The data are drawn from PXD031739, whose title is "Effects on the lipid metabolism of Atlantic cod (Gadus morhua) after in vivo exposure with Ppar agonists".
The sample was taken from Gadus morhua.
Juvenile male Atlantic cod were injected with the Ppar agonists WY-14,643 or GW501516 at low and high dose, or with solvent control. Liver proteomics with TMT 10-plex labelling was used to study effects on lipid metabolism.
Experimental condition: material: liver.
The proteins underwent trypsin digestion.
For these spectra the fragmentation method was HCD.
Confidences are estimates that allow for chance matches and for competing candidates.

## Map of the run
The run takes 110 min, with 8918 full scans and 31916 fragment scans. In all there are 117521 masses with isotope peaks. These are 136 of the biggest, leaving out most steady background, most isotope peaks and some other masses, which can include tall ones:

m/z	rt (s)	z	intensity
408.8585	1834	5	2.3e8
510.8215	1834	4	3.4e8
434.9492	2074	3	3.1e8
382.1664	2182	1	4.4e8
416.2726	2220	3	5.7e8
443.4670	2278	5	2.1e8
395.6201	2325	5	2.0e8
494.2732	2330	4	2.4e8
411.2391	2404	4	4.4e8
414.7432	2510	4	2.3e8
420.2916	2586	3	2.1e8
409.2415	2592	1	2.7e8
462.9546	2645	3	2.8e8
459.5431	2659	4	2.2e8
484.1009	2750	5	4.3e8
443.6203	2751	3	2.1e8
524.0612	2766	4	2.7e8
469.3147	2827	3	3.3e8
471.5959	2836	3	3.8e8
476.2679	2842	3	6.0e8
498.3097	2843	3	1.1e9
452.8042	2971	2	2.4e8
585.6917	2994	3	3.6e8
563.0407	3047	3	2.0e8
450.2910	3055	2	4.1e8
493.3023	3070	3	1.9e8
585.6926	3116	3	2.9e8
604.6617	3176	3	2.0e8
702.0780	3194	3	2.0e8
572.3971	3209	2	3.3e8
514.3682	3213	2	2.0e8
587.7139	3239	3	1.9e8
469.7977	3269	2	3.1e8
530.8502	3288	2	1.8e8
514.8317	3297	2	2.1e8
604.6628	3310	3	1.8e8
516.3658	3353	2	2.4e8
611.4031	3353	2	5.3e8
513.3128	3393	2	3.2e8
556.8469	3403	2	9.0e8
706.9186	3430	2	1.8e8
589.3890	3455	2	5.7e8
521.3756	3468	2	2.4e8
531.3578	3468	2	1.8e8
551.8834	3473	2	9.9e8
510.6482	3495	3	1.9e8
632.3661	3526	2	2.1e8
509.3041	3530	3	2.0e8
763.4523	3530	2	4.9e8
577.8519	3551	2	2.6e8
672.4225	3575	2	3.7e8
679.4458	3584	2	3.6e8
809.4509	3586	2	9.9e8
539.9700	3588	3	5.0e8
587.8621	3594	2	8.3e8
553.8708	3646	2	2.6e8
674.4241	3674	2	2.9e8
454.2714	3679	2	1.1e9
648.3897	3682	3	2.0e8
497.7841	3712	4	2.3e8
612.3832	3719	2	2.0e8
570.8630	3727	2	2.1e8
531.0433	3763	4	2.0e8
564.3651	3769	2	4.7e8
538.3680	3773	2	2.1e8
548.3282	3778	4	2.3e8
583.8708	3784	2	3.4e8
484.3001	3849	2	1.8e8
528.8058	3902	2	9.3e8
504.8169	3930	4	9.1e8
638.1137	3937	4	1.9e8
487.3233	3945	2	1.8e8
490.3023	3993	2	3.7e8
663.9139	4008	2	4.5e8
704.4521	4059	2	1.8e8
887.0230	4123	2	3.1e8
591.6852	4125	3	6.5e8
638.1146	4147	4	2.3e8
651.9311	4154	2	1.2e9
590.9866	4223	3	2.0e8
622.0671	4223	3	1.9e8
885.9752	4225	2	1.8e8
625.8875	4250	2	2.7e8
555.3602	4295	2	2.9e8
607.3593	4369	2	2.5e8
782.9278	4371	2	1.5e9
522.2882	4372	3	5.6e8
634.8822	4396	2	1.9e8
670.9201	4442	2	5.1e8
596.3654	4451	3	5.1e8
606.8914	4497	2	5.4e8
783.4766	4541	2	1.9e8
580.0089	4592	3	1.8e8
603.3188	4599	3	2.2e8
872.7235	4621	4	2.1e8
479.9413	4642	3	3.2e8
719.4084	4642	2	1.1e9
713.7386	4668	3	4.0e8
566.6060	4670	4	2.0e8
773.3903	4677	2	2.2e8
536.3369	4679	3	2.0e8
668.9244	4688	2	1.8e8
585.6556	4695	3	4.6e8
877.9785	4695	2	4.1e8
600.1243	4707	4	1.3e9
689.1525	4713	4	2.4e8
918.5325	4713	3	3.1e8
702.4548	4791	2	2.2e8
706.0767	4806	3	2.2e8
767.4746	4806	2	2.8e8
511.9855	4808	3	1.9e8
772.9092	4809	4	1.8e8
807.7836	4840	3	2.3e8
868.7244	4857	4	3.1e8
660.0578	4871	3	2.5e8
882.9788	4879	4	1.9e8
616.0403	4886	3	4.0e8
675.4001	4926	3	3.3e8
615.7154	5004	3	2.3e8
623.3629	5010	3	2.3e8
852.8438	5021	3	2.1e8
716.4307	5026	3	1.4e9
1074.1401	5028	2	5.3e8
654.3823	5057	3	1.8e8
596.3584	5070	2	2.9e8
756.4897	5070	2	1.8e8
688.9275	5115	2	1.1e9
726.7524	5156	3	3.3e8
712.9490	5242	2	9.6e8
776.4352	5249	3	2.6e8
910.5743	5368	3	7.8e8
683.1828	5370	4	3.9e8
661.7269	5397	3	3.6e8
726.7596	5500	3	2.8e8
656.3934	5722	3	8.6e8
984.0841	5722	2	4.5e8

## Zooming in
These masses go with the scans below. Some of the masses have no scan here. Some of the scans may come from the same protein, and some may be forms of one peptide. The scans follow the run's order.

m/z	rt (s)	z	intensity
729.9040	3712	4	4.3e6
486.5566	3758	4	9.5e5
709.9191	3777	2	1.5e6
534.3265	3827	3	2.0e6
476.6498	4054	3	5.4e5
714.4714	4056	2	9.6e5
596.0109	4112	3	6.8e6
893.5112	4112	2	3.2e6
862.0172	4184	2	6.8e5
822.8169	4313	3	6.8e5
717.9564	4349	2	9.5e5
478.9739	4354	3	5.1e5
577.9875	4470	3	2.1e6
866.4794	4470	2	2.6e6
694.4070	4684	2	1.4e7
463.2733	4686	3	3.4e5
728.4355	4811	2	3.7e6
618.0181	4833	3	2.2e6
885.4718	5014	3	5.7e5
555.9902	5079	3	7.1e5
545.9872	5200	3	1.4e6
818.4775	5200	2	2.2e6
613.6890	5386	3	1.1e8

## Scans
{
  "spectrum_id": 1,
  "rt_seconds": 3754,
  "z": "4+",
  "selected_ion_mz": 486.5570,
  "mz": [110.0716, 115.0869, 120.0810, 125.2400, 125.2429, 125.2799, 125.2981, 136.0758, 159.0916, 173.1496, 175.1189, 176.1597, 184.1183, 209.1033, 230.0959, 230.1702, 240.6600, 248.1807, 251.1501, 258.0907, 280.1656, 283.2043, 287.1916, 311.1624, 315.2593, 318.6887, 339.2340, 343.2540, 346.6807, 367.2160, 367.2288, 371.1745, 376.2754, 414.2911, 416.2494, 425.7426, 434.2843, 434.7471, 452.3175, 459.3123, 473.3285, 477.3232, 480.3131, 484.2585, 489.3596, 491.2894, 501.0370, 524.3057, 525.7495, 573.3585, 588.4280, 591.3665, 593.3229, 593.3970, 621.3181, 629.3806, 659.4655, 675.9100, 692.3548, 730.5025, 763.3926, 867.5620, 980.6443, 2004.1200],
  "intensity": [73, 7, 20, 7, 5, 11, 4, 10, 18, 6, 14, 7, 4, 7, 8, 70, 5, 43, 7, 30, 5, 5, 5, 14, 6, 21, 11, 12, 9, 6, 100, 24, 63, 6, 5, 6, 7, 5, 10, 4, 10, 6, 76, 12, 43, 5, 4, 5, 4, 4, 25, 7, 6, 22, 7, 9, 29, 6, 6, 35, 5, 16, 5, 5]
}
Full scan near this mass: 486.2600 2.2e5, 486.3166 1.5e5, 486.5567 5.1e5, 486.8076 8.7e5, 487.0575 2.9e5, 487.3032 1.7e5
Annotated peaks: [(376.2754, "y1"), (489.3596, "y2"), (588.4280, "y3"), (659.4655, "y4"), (730.5025, "y5"), (867.5620, "y6"), (434.2843, "y6 2+"), (980.6443, "y7"), (675.9100, "y10 2+"), (367.2288, "b1"), (184.1183, "b1 2+"), (480.3131, "b2"), (240.6600, "b2 2+"), (593.3970, "b3"), (425.7426, "b5 2+"), (339.2340, "a1"), (452.3175, "a2"), (209.1033, "internal HA"), (230.0959, "internal PC[Carbamidomethyl]-CO"), (251.1501, "internal LH"), (258.0907, "internal PC[Carbamidomethyl]"), (371.1745, "internal LPC[Carbamidomethyl]"), (484.2585, "internal LLPC[Carbamidomethyl]"), (621.3181, "internal PC[Carbamidomethyl]ILH"), (692.3548, "internal PC[Carbamidomethyl]ILHA"), (110.0716, "immonium H"), (230.1702, "tag ion")]
Match: [TMT6plex]-HLLPC[Carbamidomethyl]ILHAAVLK[TMT6plex]
Estimated probability: 99%
Alternative assignments: none close
Protein: Rab3 GTPase-activating protein catalytic subunit (rab3gap1, A0A8C5AIC2)

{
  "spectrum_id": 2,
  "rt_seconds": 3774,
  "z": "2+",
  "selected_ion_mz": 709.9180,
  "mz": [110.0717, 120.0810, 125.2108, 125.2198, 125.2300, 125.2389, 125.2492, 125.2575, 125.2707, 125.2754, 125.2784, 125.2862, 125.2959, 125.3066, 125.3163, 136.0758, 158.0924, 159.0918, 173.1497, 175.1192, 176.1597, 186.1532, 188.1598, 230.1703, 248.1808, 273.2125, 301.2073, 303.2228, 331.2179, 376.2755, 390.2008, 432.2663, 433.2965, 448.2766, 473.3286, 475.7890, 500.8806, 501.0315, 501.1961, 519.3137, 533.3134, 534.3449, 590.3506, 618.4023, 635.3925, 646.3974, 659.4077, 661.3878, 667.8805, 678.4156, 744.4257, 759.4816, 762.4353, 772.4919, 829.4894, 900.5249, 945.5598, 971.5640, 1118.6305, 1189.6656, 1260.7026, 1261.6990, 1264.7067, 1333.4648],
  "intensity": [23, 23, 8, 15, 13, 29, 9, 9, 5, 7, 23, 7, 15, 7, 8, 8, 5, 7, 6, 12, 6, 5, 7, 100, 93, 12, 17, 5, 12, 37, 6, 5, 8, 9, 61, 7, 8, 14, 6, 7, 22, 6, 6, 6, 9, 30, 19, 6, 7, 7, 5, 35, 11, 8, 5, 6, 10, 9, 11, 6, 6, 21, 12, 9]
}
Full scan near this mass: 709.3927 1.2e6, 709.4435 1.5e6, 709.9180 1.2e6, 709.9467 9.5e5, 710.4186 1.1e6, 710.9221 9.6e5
Annotated peaks: [(175.1192, "y1"), (829.4894, "y8"), (900.5249, "y9"), (971.5640, "y10"), (1118.6305, "y11"), (301.2073, "b1"), (448.2766, "b2"), (519.3137, "b3"), (590.3506, "b4"), (661.3878, "b5"), (762.4353, "b6"), (158.0924, "y1-NH3"), (744.4257, "b6-H2O"), (273.2125, "a1"), (120.0810, "immonium F"), (230.1703, "tag ion")]
Match: [TMT6plex]-AFAAATIQAIGR
Estimated probability: 99%
Alternative assignments: none close
Protein: AP-3 complex subunit beta (AP3B1, A0A8C5BH65)
Likely interfering peptide: [TMT6plex]-TTTIIWPK[TMT6plex] (2+, m/z 709.44): y1 376.2755, b2 432.2663, y2 473.3286, b3 533.3134, b4 646.3974, y3 659.4077, b5 759.4816, y4 772.4919, b6 945.5598

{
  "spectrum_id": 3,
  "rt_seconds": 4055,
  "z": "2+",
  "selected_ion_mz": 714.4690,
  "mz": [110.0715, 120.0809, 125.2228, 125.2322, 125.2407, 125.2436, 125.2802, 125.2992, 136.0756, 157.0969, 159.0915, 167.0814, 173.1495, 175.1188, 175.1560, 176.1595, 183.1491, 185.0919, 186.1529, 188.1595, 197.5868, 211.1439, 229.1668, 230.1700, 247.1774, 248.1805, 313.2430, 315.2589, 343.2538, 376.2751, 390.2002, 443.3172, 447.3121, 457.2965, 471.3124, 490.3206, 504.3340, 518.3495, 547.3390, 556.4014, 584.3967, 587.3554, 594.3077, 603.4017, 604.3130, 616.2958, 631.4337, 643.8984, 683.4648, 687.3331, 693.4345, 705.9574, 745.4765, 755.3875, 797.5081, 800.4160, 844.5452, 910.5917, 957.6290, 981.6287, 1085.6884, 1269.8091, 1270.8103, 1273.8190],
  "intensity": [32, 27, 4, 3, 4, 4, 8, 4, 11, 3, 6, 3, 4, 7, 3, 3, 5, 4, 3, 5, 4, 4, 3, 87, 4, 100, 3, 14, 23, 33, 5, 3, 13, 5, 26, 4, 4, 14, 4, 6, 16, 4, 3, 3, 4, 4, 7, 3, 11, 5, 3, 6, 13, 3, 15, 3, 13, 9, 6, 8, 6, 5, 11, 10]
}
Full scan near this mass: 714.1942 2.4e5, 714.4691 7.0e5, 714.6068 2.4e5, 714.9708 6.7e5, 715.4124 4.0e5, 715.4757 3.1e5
Annotated peaks: [(376.2751, "y1"), (447.3121, "y2"), (518.3495, "y3"), (631.4337, "y4"), (745.4765, "y5"), (844.5452, "y6"), (957.6290, "y7"), (1085.6884, "y8"), (343.2538, "b1"), (471.3124, "b2"), (584.3967, "b3"), (683.4648, "b4"), (797.5081, "b5"), (910.5917, "b6"), (981.6287, "b7"), (315.2589, "a1"), (443.3172, "a2"), (556.4014, "a3"), (705.9574, "precursor-NH3 2+"), (230.1700, "tag ion")]
Match: [TMT6plex]-LQIVNLAAK[TMT6plex]
Estimated probability: 99%
Alternative assignments: none close
Protein: AP-3 complex subunit beta (AP3B1, A0A8C5BH65)

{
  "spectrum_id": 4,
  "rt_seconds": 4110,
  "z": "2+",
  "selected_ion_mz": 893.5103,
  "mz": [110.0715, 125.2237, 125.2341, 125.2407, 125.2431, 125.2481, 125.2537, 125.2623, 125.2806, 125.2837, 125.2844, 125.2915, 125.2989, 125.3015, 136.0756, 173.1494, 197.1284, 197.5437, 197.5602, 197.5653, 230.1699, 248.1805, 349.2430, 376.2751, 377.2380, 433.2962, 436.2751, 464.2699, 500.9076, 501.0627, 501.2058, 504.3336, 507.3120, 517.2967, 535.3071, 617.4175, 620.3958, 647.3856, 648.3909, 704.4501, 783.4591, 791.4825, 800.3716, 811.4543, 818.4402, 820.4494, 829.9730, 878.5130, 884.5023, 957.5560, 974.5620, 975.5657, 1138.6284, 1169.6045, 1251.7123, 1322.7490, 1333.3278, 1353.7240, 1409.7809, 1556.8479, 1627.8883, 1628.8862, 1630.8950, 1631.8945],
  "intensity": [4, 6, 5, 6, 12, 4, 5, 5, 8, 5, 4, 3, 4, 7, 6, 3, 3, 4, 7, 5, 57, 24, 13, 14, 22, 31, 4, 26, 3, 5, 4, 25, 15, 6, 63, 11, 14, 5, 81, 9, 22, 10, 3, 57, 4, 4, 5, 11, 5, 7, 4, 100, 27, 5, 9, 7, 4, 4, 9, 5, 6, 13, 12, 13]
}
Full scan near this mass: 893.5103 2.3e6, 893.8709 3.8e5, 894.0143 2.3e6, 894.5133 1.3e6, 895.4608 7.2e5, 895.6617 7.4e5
Annotated peaks: [(376.2751, "y1"), (433.2962, "y2"), (504.3336, "y3"), (617.4175, "y4"), (704.4501, "y5"), (791.4825, "y6"), (878.5130, "y7"), (975.5657, "y8"), (1138.6284, "y9"), (1251.7123, "y10"), (1322.7490, "y11"), (1409.7809, "y12"), (377.2380, "b1"), (464.2699, "b2"), (535.3071, "b3"), (648.3909, "b4"), (811.4543, "b5"), (1169.6045, "b9"), (1353.7240, "b11"), (957.5560, "y8-H2O"), (517.2967, "b3-H2O"), (349.2430, "a1"), (436.2751, "a2"), (507.3120, "a3"), (620.3958, "a4"), (783.4591, "a5"), (884.5023, "precursor-H2O 2+"), (136.0756, "immonium Y"), (230.1699, "tag ion")]
Match: [TMT6plex]-FSALYPSSSLAGK[TMT6plex]
Estimated probability: 99%
Alternative assignments: none close
Protein: Terpene cyclase/mutase family member (LSS, A0A8C5A2I6)

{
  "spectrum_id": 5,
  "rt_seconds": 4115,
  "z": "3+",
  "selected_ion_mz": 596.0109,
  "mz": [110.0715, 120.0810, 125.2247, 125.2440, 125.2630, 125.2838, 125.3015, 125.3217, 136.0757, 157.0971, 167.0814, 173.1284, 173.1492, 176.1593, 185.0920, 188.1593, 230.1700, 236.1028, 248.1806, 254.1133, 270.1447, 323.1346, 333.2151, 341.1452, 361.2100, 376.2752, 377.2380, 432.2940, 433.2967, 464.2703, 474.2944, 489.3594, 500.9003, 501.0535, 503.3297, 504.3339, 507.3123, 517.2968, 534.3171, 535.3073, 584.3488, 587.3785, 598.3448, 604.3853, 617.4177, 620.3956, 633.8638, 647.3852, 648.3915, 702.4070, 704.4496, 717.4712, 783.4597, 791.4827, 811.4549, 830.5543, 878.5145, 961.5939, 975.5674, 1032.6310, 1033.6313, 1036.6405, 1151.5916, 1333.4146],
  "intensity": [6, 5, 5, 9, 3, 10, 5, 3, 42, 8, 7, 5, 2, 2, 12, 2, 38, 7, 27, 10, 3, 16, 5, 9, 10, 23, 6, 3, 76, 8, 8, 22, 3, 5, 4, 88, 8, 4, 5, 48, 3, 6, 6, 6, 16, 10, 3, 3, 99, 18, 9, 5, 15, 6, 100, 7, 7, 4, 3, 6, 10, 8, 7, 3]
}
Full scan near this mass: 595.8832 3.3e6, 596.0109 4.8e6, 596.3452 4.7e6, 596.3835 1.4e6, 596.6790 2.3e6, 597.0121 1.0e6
The same neutral mass as scan 4, in a different charge state and at about the same time. Shared peaks include scan 4's y1, y2, y3, y4, y5, y6, y7 and y8.
Annotated peaks: [(376.2752, "y1"), (433.2967, "y2"), (504.3339, "y3"), (617.4177, "y4"), (704.4496, "y5"), (791.4827, "y6"), (878.5145, "y7"), (975.5674, "y8"), (377.2380, "b1"), (464.2703, "b2"), (535.3073, "b3"), (648.3915, "b4"), (811.4549, "b5"), (517.2968, "b3-H2O"), (1151.5916, "b9-H2O"), (507.3123, "a3"), (620.3956, "a4"), (783.4597, "a5"), (157.0971, "internal PS-CO"), (167.0814, "internal PS-H2O"), (185.0920, "internal PS"), (120.0810, "immonium F"), (136.0757, "immonium Y"), (230.1700, "tag ion")]
Match: [TMT6plex]-FSALYPSSSLAGK[TMT6plex]
Estimated probability: 99%
Alternative assignments: none close
Protein: Terpene cyclase/mutase family member (LSS, A0A8C5A2I6)

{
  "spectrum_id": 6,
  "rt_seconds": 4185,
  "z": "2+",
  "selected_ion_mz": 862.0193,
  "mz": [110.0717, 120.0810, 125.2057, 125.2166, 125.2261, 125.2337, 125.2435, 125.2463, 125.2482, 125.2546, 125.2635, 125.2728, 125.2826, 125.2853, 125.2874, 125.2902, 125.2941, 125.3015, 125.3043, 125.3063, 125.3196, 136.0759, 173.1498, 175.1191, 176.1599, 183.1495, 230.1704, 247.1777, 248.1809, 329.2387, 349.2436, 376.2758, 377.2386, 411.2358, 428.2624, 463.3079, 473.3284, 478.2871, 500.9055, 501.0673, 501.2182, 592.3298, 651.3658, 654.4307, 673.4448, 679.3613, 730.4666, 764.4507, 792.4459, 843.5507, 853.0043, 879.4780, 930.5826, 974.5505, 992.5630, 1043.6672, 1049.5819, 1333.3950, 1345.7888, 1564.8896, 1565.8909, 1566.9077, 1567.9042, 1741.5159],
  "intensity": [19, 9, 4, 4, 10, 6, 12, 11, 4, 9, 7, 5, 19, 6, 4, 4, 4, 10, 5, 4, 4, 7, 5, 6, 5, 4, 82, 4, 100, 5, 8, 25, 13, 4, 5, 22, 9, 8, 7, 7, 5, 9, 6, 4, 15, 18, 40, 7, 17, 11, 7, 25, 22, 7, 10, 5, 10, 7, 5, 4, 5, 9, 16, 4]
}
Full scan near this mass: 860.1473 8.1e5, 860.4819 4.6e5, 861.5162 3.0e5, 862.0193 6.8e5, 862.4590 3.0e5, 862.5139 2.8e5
Annotated peaks: [(376.2758, "y1"), (463.3079, "y2"), (673.4448, "y4"), (730.4666, "y5"), (843.5507, "y6"), (930.5826, "y7"), (1043.6672, "y8"), (1345.7888, "y11"), (377.2386, "b1"), (478.2871, "b2"), (592.3298, "b3"), (679.3613, "b4"), (792.4459, "b5"), (879.4780, "b6"), (992.5630, "b7"), (1049.5819, "b8"), (974.5505, "b7-H2O"), (349.2436, "a1"), (651.3658, "a4"), (764.4507, "a5"), (853.0043, "precursor-NH3 2+"), (120.0810, "immonium F"), (230.1704, "tag ion")]
Match: [TMT6plex]-FTNSISIGPISK[TMT6plex] as its M+1 isotope
Estimated probability: 99%
Alternative assignments: none close
Protein: Terpene cyclase/mutase family member (LSS, A0A8C5A2I6)

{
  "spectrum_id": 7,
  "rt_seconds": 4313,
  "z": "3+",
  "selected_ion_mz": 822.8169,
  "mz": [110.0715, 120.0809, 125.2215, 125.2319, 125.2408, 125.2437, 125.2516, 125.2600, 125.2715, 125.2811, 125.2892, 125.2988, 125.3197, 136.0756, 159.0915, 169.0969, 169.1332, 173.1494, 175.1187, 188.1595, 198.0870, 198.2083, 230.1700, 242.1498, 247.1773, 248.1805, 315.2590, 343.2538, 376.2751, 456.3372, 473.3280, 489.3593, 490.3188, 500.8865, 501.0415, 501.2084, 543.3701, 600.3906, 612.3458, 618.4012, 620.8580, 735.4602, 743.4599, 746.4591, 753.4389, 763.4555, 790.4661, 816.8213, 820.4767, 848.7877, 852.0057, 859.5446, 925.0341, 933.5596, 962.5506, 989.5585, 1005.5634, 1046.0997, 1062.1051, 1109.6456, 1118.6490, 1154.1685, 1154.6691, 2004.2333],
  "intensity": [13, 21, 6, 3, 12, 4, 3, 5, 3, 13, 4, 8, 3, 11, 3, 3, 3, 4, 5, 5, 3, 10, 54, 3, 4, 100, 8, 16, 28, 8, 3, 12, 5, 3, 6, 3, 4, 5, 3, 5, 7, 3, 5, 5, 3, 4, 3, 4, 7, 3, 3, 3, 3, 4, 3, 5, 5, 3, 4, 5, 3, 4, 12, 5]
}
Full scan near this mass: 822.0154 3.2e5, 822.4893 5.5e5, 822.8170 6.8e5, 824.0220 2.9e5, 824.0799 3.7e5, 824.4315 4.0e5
Annotated peaks: no ion series assigned
Match: no reliable match

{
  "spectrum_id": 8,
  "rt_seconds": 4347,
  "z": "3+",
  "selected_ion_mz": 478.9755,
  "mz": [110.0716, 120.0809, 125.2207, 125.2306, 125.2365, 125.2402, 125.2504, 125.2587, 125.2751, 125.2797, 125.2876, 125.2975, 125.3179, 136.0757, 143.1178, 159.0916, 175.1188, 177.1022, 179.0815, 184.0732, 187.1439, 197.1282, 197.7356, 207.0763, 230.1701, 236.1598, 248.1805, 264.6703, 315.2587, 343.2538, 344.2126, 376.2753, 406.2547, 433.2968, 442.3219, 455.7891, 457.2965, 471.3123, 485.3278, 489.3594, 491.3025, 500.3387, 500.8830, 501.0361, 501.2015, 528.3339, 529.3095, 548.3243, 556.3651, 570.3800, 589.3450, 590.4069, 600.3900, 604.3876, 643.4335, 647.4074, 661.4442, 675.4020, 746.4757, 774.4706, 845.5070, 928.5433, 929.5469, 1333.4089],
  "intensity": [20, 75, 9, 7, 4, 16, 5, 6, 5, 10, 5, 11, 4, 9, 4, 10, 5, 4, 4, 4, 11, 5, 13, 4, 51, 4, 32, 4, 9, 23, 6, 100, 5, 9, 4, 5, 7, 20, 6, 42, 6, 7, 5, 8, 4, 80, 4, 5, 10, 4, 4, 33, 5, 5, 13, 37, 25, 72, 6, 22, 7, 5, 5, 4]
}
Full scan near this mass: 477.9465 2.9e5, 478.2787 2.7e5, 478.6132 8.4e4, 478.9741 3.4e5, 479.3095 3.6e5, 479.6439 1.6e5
Annotated peaks: [(376.2753, "y1"), (489.3594, "y2"), (590.4069, "y3"), (661.4442, "y4"), (343.2538, "b1"), (471.3123, "b2"), (528.3339, "b3"), (675.4020, "b4"), (774.4706, "b5"), (845.5070, "b6"), (643.4335, "y4-H2O"), (928.5433, "b7-H2O"), (315.2587, "a1"), (500.3387, "a3"), (647.4074, "a4"), (746.4757, "a5"), (120.0809, "immonium F"), (230.1701, "tag ion"), (929.5469, "b7-H2O isotope")]
Match: [TMT6plex]-LQGFVATLK[TMT6plex]
Estimated probability: 99%
Alternative assignments: none close
Protein: Cold shock domain containing E1 (CSDE1, A0A8C5AM93)

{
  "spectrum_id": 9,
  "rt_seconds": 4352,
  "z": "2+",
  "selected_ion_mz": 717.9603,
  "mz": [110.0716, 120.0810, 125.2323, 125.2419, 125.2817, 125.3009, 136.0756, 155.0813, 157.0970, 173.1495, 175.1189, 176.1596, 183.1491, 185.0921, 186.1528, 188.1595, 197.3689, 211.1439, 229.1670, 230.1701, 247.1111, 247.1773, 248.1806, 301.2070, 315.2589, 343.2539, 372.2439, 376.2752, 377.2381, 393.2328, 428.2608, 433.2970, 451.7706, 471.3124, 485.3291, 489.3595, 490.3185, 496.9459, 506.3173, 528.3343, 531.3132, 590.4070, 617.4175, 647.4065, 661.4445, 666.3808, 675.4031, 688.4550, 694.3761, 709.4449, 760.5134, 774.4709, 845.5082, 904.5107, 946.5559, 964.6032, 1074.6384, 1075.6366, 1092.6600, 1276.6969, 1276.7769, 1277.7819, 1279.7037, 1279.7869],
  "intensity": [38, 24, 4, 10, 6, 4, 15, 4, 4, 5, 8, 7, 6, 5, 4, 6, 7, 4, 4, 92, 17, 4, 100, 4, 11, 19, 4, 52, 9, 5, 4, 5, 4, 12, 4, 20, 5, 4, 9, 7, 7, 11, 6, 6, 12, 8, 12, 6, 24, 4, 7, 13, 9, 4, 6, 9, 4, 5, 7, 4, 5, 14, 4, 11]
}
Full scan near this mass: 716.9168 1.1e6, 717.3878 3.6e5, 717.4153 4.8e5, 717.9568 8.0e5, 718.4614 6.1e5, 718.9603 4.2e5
Same neutral mass as scan 8, in a different charge state and at about the same time. Recurring here: that scan's b3, b4, b5, b6, y1, y2, y3 and y4.
Annotated peaks: [(376.2752, "y1"), (489.3595, "y2"), (590.4070, "y3"), (661.4445, "y4"), (760.5134, "y5"), (964.6032, "y7"), (1092.6600, "y8"), (343.2539, "b1"), (471.3124, "b2"), (528.3343, "b3"), (675.4031, "b4"), (774.4709, "b5"), (845.5082, "b6"), (946.5559, "b7"), (372.2439, "y5-NH3 2+"), (1075.6366, "y8-NH3"), (315.2589, "a1"), (647.4065, "a4"), (709.4449, "precursor-NH3 2+"), (120.0810, "immonium F"), (230.1701, "tag ion")]
Match: [TMT6plex]-LQGFVATLK[TMT6plex]
Estimated probability: 99%
Alternative assignments: none close
Protein: Cold shock domain containing E1 (CSDE1, A0A8C5AM93)

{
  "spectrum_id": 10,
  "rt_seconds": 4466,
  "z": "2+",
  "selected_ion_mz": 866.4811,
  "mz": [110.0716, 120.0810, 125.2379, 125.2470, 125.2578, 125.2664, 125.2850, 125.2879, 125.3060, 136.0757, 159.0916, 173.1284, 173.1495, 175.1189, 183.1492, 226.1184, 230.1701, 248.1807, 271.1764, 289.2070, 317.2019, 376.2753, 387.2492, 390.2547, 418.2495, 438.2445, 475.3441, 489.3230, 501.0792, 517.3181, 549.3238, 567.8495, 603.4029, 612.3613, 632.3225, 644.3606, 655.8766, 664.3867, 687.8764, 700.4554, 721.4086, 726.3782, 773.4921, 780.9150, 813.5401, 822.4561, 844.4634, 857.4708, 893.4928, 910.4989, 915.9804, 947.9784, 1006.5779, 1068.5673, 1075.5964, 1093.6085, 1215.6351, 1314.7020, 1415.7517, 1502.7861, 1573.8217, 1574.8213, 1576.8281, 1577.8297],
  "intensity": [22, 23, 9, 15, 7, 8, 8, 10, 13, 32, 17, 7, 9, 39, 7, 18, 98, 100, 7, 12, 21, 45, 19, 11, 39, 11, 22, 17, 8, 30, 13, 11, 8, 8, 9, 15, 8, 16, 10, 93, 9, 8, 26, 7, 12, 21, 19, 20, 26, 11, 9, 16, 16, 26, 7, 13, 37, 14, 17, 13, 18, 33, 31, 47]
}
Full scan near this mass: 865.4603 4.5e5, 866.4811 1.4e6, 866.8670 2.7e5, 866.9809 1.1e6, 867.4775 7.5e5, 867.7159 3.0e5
Annotated peaks: [(175.1189, "y1"), (726.3782, "y6"), (910.4989, "y8"), (1068.5673, "y10"), (1215.6351, "y11"), (1314.7020, "y12"), (1415.7517, "y13"), (317.2019, "b1"), (418.2495, "b2"), (517.3181, "b3"), (664.3867, "b4"), (721.4086, "b5"), (822.4561, "b6"), (893.4928, "b7"), (1006.5779, "b8"), (1093.6085, "b9"), (271.1764, "y2-NH3"), (1075.5964, "b9-H2O"), (289.2070, "a1"), (390.2547, "a2"), (489.3230, "a3"), (857.4708, "precursor-H2O 2+"), (120.0810, "immonium F"), (136.0757, "immonium Y"), (230.1701, "tag ion")]
Match: [TMT6plex]-STVFGTALSYTSLR
Estimated probability: 99%
Alternative assignments: none close
Protein: Terpene cyclase/mutase family member (LSS, A0A8C5A2I6)

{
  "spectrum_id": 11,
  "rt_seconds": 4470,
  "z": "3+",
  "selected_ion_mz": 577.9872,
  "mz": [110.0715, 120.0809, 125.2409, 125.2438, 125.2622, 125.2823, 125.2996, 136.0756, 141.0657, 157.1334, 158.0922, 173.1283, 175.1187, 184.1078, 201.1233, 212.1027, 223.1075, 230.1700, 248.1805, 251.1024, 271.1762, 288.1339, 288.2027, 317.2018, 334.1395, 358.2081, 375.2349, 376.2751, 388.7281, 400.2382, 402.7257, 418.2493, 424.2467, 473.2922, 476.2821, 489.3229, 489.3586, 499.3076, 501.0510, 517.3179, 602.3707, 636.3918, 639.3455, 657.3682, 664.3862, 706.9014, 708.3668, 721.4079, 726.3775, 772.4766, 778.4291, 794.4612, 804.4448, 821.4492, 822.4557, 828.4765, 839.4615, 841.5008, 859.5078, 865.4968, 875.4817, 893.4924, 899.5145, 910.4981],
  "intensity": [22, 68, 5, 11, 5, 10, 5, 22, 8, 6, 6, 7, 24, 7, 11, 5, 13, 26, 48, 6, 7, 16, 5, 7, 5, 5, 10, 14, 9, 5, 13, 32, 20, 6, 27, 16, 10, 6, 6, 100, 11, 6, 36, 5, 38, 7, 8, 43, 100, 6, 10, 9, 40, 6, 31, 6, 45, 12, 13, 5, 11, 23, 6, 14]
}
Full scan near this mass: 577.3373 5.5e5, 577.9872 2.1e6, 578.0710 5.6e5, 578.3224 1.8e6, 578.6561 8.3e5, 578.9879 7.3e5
The same neutral mass as scan 10, at another charge and at about the same time. Shared peaks include scan 10's b3, b4, b5, b6, b7, y1, y6 and y8.
Annotated peaks: [(175.1187, "y1"), (288.2027, "y2"), (375.2349, "y3"), (476.2821, "y4"), (639.3455, "y5"), (726.3775, "y6"), (839.4615, "y7"), (910.4981, "y8"), (317.2018, "b1"), (418.2493, "b2"), (517.3179, "b3"), (664.3862, "b4"), (721.4079, "b5"), (822.4557, "b6"), (893.4924, "b7"), (158.0922, "y1-NH3"), (271.1762, "y2-NH3"), (358.2081, "y3-NH3"), (821.4492, "y7-H2O"), (400.2382, "b2-H2O"), (499.3076, "b3-H2O"), (804.4448, "b6-H2O"), (875.4817, "b7-H2O"), (489.3229, "a3"), (636.3918, "a4"), (794.4612, "a6"), (865.4968, "a7"), (173.1283, "internal TV-CO"), (201.1233, "internal TV"), (223.1075, "internal SY-CO"), (251.1024, "internal SY"), (120.0809, "immonium F"), (136.0756, "immonium Y"), (230.1700, "tag ion")]
Match: [TMT6plex]-STVFGTALSYTSLR
Estimated probability: 99%
Alternative assignments: none close
Protein: Terpene cyclase/mutase family member (LSS, A0A8C5A2I6)

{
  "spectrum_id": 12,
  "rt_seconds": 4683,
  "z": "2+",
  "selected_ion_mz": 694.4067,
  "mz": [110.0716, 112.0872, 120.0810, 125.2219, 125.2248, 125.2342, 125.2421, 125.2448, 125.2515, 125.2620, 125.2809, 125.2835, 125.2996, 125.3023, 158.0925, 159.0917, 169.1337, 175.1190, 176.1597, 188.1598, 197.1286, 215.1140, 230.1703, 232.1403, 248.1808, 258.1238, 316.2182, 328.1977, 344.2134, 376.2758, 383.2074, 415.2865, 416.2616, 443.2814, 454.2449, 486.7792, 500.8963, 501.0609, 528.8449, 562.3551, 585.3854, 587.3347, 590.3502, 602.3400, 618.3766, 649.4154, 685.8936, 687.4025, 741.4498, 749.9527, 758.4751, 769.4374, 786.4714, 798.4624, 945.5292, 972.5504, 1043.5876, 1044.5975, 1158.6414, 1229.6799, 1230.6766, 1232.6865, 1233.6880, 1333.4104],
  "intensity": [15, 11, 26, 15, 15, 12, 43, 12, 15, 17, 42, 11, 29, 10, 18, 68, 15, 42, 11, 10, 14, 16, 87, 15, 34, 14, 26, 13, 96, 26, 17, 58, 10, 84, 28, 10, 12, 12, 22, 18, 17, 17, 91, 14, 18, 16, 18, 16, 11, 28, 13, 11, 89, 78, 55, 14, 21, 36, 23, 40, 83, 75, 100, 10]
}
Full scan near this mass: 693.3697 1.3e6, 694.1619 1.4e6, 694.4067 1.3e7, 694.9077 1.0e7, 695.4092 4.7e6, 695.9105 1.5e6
Annotated peaks: [(175.1190, "y1"), (232.1403, "y2"), (416.2616, "y4"), (602.3400, "y5"), (798.4624, "y7"), (945.5292, "y8"), (1044.5975, "y9"), (344.2134, "b1"), (443.2814, "b2"), (590.3502, "b3"), (687.4025, "b4"), (786.4714, "b5"), (972.5504, "b6"), (1043.5876, "b7"), (158.0925, "y1-NH3"), (215.1140, "y2-NH3"), (328.1977, "y3-NH3"), (769.4374, "b5-NH3"), (316.2182, "a1"), (415.2865, "a2"), (562.3551, "a3"), (758.4751, "a5"), (685.8936, "precursor-NH3 2+"), (169.1337, "internal PV-CO"), (197.1286, "internal PV"), (258.1238, "internal WA"), (383.2074, "internal PVW"), (454.2449, "internal PVWA"), (112.0872, "immonium R-NH3"), (120.0810, "immonium F"), (159.0917, "immonium W"), (230.1703, "tag ion")]
Match: [TMT6plex]-NVFPVWALGR
Estimated probability: 99%
Alternative assignments: none close
Protein: Terpene cyclase/mutase family member (LSS, A0A8C5A2I6)

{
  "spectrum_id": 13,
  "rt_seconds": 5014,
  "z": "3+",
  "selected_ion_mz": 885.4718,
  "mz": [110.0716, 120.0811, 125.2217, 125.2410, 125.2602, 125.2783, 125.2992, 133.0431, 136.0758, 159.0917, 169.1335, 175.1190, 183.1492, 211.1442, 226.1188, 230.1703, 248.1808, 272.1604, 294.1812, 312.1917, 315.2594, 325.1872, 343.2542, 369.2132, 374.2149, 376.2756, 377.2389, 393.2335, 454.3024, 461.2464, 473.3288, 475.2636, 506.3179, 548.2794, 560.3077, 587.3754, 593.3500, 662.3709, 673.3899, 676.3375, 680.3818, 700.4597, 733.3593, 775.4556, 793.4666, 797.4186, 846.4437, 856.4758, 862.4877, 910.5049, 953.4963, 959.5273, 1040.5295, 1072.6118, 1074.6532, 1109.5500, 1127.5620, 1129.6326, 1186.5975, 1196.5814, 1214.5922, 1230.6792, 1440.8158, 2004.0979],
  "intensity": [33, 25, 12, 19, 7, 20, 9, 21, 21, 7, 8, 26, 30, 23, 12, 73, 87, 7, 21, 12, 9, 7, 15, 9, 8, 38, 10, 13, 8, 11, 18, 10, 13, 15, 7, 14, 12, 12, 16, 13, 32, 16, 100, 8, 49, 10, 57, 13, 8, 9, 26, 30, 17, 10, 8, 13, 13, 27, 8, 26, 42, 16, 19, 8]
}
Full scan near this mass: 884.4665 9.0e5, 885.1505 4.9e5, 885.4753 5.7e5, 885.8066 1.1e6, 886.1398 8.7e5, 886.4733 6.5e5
Annotated peaks: [(175.1190, "y1"), (374.2149, "y3"), (461.2464, "y4"), (548.2794, "y5"), (676.3375, "y6"), (733.3593, "y7"), (846.4437, "y8"), (959.5273, "y9"), (1072.6118, "y10"), (1129.6326, "y11"), (1230.6792, "y12"), (1440.8158, "y14"), (393.2335, "b1"), (506.3179, "b2"), (593.3500, "b3"), (680.3818, "b4"), (793.4666, "b5"), (953.4963, "b6"), (1040.5295, "b7"), (1127.5620, "b8"), (1214.5922, "b9"), (662.3709, "b4-H2O"), (775.4556, "b5-H2O"), (1109.5500, "b8-H2O"), (1196.5814, "b9-H2O"), (1186.5975, "a9"), (183.1492, "internal PL-CO"), (211.1442, "internal PL"), (272.1604, "internal LTG"), (294.1812, "internal PLT-H2O"), (312.1917, "internal PLT"), (369.2132, "internal PLTG"), (133.0431, "immonium C(cam)"), (136.0758, "immonium Y"), (230.1703, "tag ion")]
Match: [TMT6plex]-YLSSLC[Carbamidomethyl]SSSPLTGLLLGQSSAQR
Estimated probability: 99%
Alternative assignments: none close
Protein: Protein odr-4 homolog (odr4, A0A8C5BK78)

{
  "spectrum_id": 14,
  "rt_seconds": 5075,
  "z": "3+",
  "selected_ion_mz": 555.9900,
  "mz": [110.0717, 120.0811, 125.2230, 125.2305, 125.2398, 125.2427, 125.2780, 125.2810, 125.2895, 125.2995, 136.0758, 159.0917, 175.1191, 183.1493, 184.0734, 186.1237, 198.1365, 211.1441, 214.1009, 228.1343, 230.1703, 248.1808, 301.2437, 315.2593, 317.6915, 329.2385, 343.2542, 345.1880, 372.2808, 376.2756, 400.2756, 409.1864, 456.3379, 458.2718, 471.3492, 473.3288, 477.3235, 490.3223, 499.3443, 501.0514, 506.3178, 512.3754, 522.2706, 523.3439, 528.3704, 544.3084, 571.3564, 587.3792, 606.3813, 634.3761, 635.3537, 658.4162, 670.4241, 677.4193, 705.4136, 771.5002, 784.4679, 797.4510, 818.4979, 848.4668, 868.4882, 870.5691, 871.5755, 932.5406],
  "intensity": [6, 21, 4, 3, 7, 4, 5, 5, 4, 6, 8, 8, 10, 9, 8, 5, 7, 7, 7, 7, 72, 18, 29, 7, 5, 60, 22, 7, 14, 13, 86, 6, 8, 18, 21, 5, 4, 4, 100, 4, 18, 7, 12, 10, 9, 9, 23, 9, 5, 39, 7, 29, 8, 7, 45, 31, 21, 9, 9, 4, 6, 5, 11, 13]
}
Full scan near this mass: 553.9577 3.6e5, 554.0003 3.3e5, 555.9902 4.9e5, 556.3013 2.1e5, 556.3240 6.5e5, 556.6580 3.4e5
Annotated peaks: [(175.1191, "y1"), (409.1864, "y3"), (522.2706, "y4"), (635.3537, "y5"), (848.4668, "y7"), (343.2542, "b1"), (506.3178, "b2"), (634.3761, "b3"), (705.4136, "b4"), (818.4979, "b5"), (932.5406, "b6"), (345.1880, "y3-CH4SO"), (458.2718, "y4-CH4SO"), (571.3564, "y5-CH4SO"), (670.4241, "y6-CH4SO"), (784.4679, "y7-CH4SO"), (315.2593, "a1"), (606.3813, "a3"), (677.4193, "a4"), (136.0758, "immonium Y"), (230.1703, "tag ion")]
Match: [TMT6plex]-LYQAINVLLSM[Oxidation]R
Estimated probability: 99%
Alternative assignments: none close
Protein: Terpene cyclase/mutase family member (LSS, A0A8C5A2I6)

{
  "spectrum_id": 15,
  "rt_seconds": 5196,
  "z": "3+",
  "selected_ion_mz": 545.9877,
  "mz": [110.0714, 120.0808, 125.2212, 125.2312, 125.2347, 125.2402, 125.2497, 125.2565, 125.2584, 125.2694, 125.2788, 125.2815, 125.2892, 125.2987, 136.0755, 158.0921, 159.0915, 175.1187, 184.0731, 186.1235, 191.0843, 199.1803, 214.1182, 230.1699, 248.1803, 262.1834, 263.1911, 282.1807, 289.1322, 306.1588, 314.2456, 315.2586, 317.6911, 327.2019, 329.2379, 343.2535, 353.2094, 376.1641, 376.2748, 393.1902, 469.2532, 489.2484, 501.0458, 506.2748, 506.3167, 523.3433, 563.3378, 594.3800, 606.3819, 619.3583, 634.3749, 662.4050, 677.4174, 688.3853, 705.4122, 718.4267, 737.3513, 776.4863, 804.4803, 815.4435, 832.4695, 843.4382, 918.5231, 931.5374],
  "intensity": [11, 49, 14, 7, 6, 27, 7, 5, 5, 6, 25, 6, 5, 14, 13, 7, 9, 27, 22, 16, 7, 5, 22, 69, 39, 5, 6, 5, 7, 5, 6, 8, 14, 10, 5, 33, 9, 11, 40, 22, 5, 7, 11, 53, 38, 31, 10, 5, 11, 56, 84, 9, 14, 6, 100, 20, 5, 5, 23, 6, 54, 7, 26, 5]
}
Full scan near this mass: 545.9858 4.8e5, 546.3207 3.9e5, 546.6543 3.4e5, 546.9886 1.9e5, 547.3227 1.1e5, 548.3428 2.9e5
Annotated peaks: [(175.1187, "y1"), (306.1588, "y2"), (393.1902, "y3"), (506.2748, "y4"), (619.3583, "y5"), (718.4267, "y6"), (832.4695, "y7"), (931.5374, "y8"), (343.2535, "b1"), (506.3167, "b2"), (634.3749, "b3"), (705.4122, "b4"), (804.4803, "b5"), (918.5231, "b6"), (158.0921, "y1-NH3"), (289.1322, "y2-NH3"), (376.1641, "y3-NH3"), (489.2484, "y4-NH3"), (815.4435, "y7-NH3"), (688.3853, "b4-NH3"), (315.2586, "a1"), (606.3819, "a3"), (677.4174, "a4"), (776.4863, "a5"), (186.1235, "internal VN-CO"), (214.1182, "internal VN"), (327.2019, "internal NVL"), (136.0755, "immonium Y"), (230.1699, "tag ion")]
Match: [TMT6plex]-LYQAVNVLLSMR
Estimated probability: 99%
Alternative assignments: none close
Protein: a variant or close relative of Terpene cyclase/mutase family member (LSS, A0A8C5A2I6)

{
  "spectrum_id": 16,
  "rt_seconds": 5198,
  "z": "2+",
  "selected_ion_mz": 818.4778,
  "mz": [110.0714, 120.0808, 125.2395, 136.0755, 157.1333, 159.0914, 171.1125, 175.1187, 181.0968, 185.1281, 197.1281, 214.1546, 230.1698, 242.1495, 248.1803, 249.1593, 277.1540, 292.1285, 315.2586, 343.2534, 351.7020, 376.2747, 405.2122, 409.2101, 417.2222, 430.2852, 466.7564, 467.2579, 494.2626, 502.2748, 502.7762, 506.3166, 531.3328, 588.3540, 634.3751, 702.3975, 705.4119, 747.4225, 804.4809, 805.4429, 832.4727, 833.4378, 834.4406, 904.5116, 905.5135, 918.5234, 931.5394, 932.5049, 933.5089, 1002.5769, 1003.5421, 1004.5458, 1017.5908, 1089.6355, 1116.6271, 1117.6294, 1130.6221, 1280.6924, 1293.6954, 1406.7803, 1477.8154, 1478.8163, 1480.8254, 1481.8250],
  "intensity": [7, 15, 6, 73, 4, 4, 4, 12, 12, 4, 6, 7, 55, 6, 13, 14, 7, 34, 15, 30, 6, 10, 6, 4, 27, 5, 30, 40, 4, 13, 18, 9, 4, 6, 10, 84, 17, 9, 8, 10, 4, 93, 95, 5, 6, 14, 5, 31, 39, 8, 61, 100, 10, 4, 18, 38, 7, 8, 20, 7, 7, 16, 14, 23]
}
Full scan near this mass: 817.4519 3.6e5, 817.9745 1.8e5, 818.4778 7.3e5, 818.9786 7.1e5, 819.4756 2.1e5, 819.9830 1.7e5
Same neutral mass as scan 15, at another charge and at about the same time. Recurring here: that scan's b2, b3, b4, b5, b6, y1, y7 and y8.
Annotated peaks: [(175.1187, "y1"), (832.4727, "y7"), (931.5394, "y8"), (1002.5769, "y9"), (1293.6954, "y11"), (343.2534, "b1"), (506.3166, "b2"), (634.3751, "b3"), (705.4119, "b4"), (804.4809, "b5"), (918.5234, "b6"), (1017.5908, "b7"), (315.2586, "a1"), (136.0755, "immonium Y"), (230.1698, "tag ion")]
Match: [TMT6plex]-LYQAVNVLLSMR
Estimated probability: 99%
Alternative assignments: none close
Protein: a variant or close relative of Terpene cyclase/mutase family member (LSS, A0A8C5A2I6)

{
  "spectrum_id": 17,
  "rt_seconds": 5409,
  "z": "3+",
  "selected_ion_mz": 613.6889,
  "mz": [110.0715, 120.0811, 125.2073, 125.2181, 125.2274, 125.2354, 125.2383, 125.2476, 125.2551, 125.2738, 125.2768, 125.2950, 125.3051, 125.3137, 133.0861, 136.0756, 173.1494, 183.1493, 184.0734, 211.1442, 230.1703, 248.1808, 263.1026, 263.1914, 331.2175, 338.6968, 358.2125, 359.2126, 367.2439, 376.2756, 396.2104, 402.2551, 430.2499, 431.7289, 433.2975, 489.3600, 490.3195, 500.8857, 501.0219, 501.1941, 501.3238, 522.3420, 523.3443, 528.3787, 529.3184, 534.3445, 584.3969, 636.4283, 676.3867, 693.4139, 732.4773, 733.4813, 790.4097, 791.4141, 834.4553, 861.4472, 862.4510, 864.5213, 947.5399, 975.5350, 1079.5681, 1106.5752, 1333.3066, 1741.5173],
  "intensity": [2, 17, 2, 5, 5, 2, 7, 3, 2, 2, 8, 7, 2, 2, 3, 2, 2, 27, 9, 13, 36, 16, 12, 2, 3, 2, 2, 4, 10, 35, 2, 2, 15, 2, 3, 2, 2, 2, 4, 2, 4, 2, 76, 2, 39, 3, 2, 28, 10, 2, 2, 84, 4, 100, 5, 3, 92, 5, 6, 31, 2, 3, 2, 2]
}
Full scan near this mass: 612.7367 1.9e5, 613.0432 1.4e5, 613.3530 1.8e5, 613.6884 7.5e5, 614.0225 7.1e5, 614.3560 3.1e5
Annotated peaks: no ion series assigned
Match: no peptide assigned

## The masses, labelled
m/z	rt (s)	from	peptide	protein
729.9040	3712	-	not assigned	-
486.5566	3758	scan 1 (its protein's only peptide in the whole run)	[TMT6plex]-HLLPC[Carbamidomethyl]ILHAAVLK[TMT6plex]	rab3gap1 (rests on one peptide)
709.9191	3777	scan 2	[TMT6plex]-AFAAATIQAIGR	AP3B1
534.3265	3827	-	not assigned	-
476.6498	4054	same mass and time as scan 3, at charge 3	[TMT6plex]-LQIVNLAAK[TMT6plex]	AP3B1
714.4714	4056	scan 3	[TMT6plex]-LQIVNLAAK[TMT6plex]	AP3B1
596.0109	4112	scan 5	[TMT6plex]-FSALYPSSSLAGK[TMT6plex]	LSS
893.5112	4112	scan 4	[TMT6plex]-FSALYPSSSLAGK[TMT6plex]	LSS
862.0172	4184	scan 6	[TMT6plex]-FTNSISIGPISK[TMT6plex] as its M+1 isotope	LSS
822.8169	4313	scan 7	not assigned	-
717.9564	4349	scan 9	[TMT6plex]-LQGFVATLK[TMT6plex]	CSDE1
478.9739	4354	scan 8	[TMT6plex]-LQGFVATLK[TMT6plex]	CSDE1
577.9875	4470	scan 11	[TMT6plex]-STVFGTALSYTSLR	LSS
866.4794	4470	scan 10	[TMT6plex]-STVFGTALSYTSLR	LSS
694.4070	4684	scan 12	[TMT6plex]-NVFPVWALGR	LSS
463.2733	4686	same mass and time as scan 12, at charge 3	[TMT6plex]-NVFPVWALGR	LSS
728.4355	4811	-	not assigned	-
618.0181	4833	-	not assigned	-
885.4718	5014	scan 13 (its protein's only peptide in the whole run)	[TMT6plex]-YLSSLC[Carbamidomethyl]SSSPLTGLLLGQSSAQR	odr4 (rests on one peptide)
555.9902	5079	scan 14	[TMT6plex]-LYQAINVLLSM[Oxidation]R	LSS
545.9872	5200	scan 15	[TMT6plex]-LYQAVNVLLSMR	a variant or close relative of LSS
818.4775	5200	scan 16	[TMT6plex]-LYQAVNVLLSMR	a variant or close relative of LSS
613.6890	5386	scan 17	not assigned	-

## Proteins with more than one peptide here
- Scans 2 and 3: 2 peptides of AP-3 complex subunit beta (AP3B1, A0A8C5BH65). These scans cover residues 411-422 and 526-534 of its 1012 residues.
- Scans 4, 5, 6, 10, 11, 12, 14, 15 and 16: 6 peptides of Terpene cyclase/mutase family member (LSS, A0A8C5A2I6) or of its close relatives.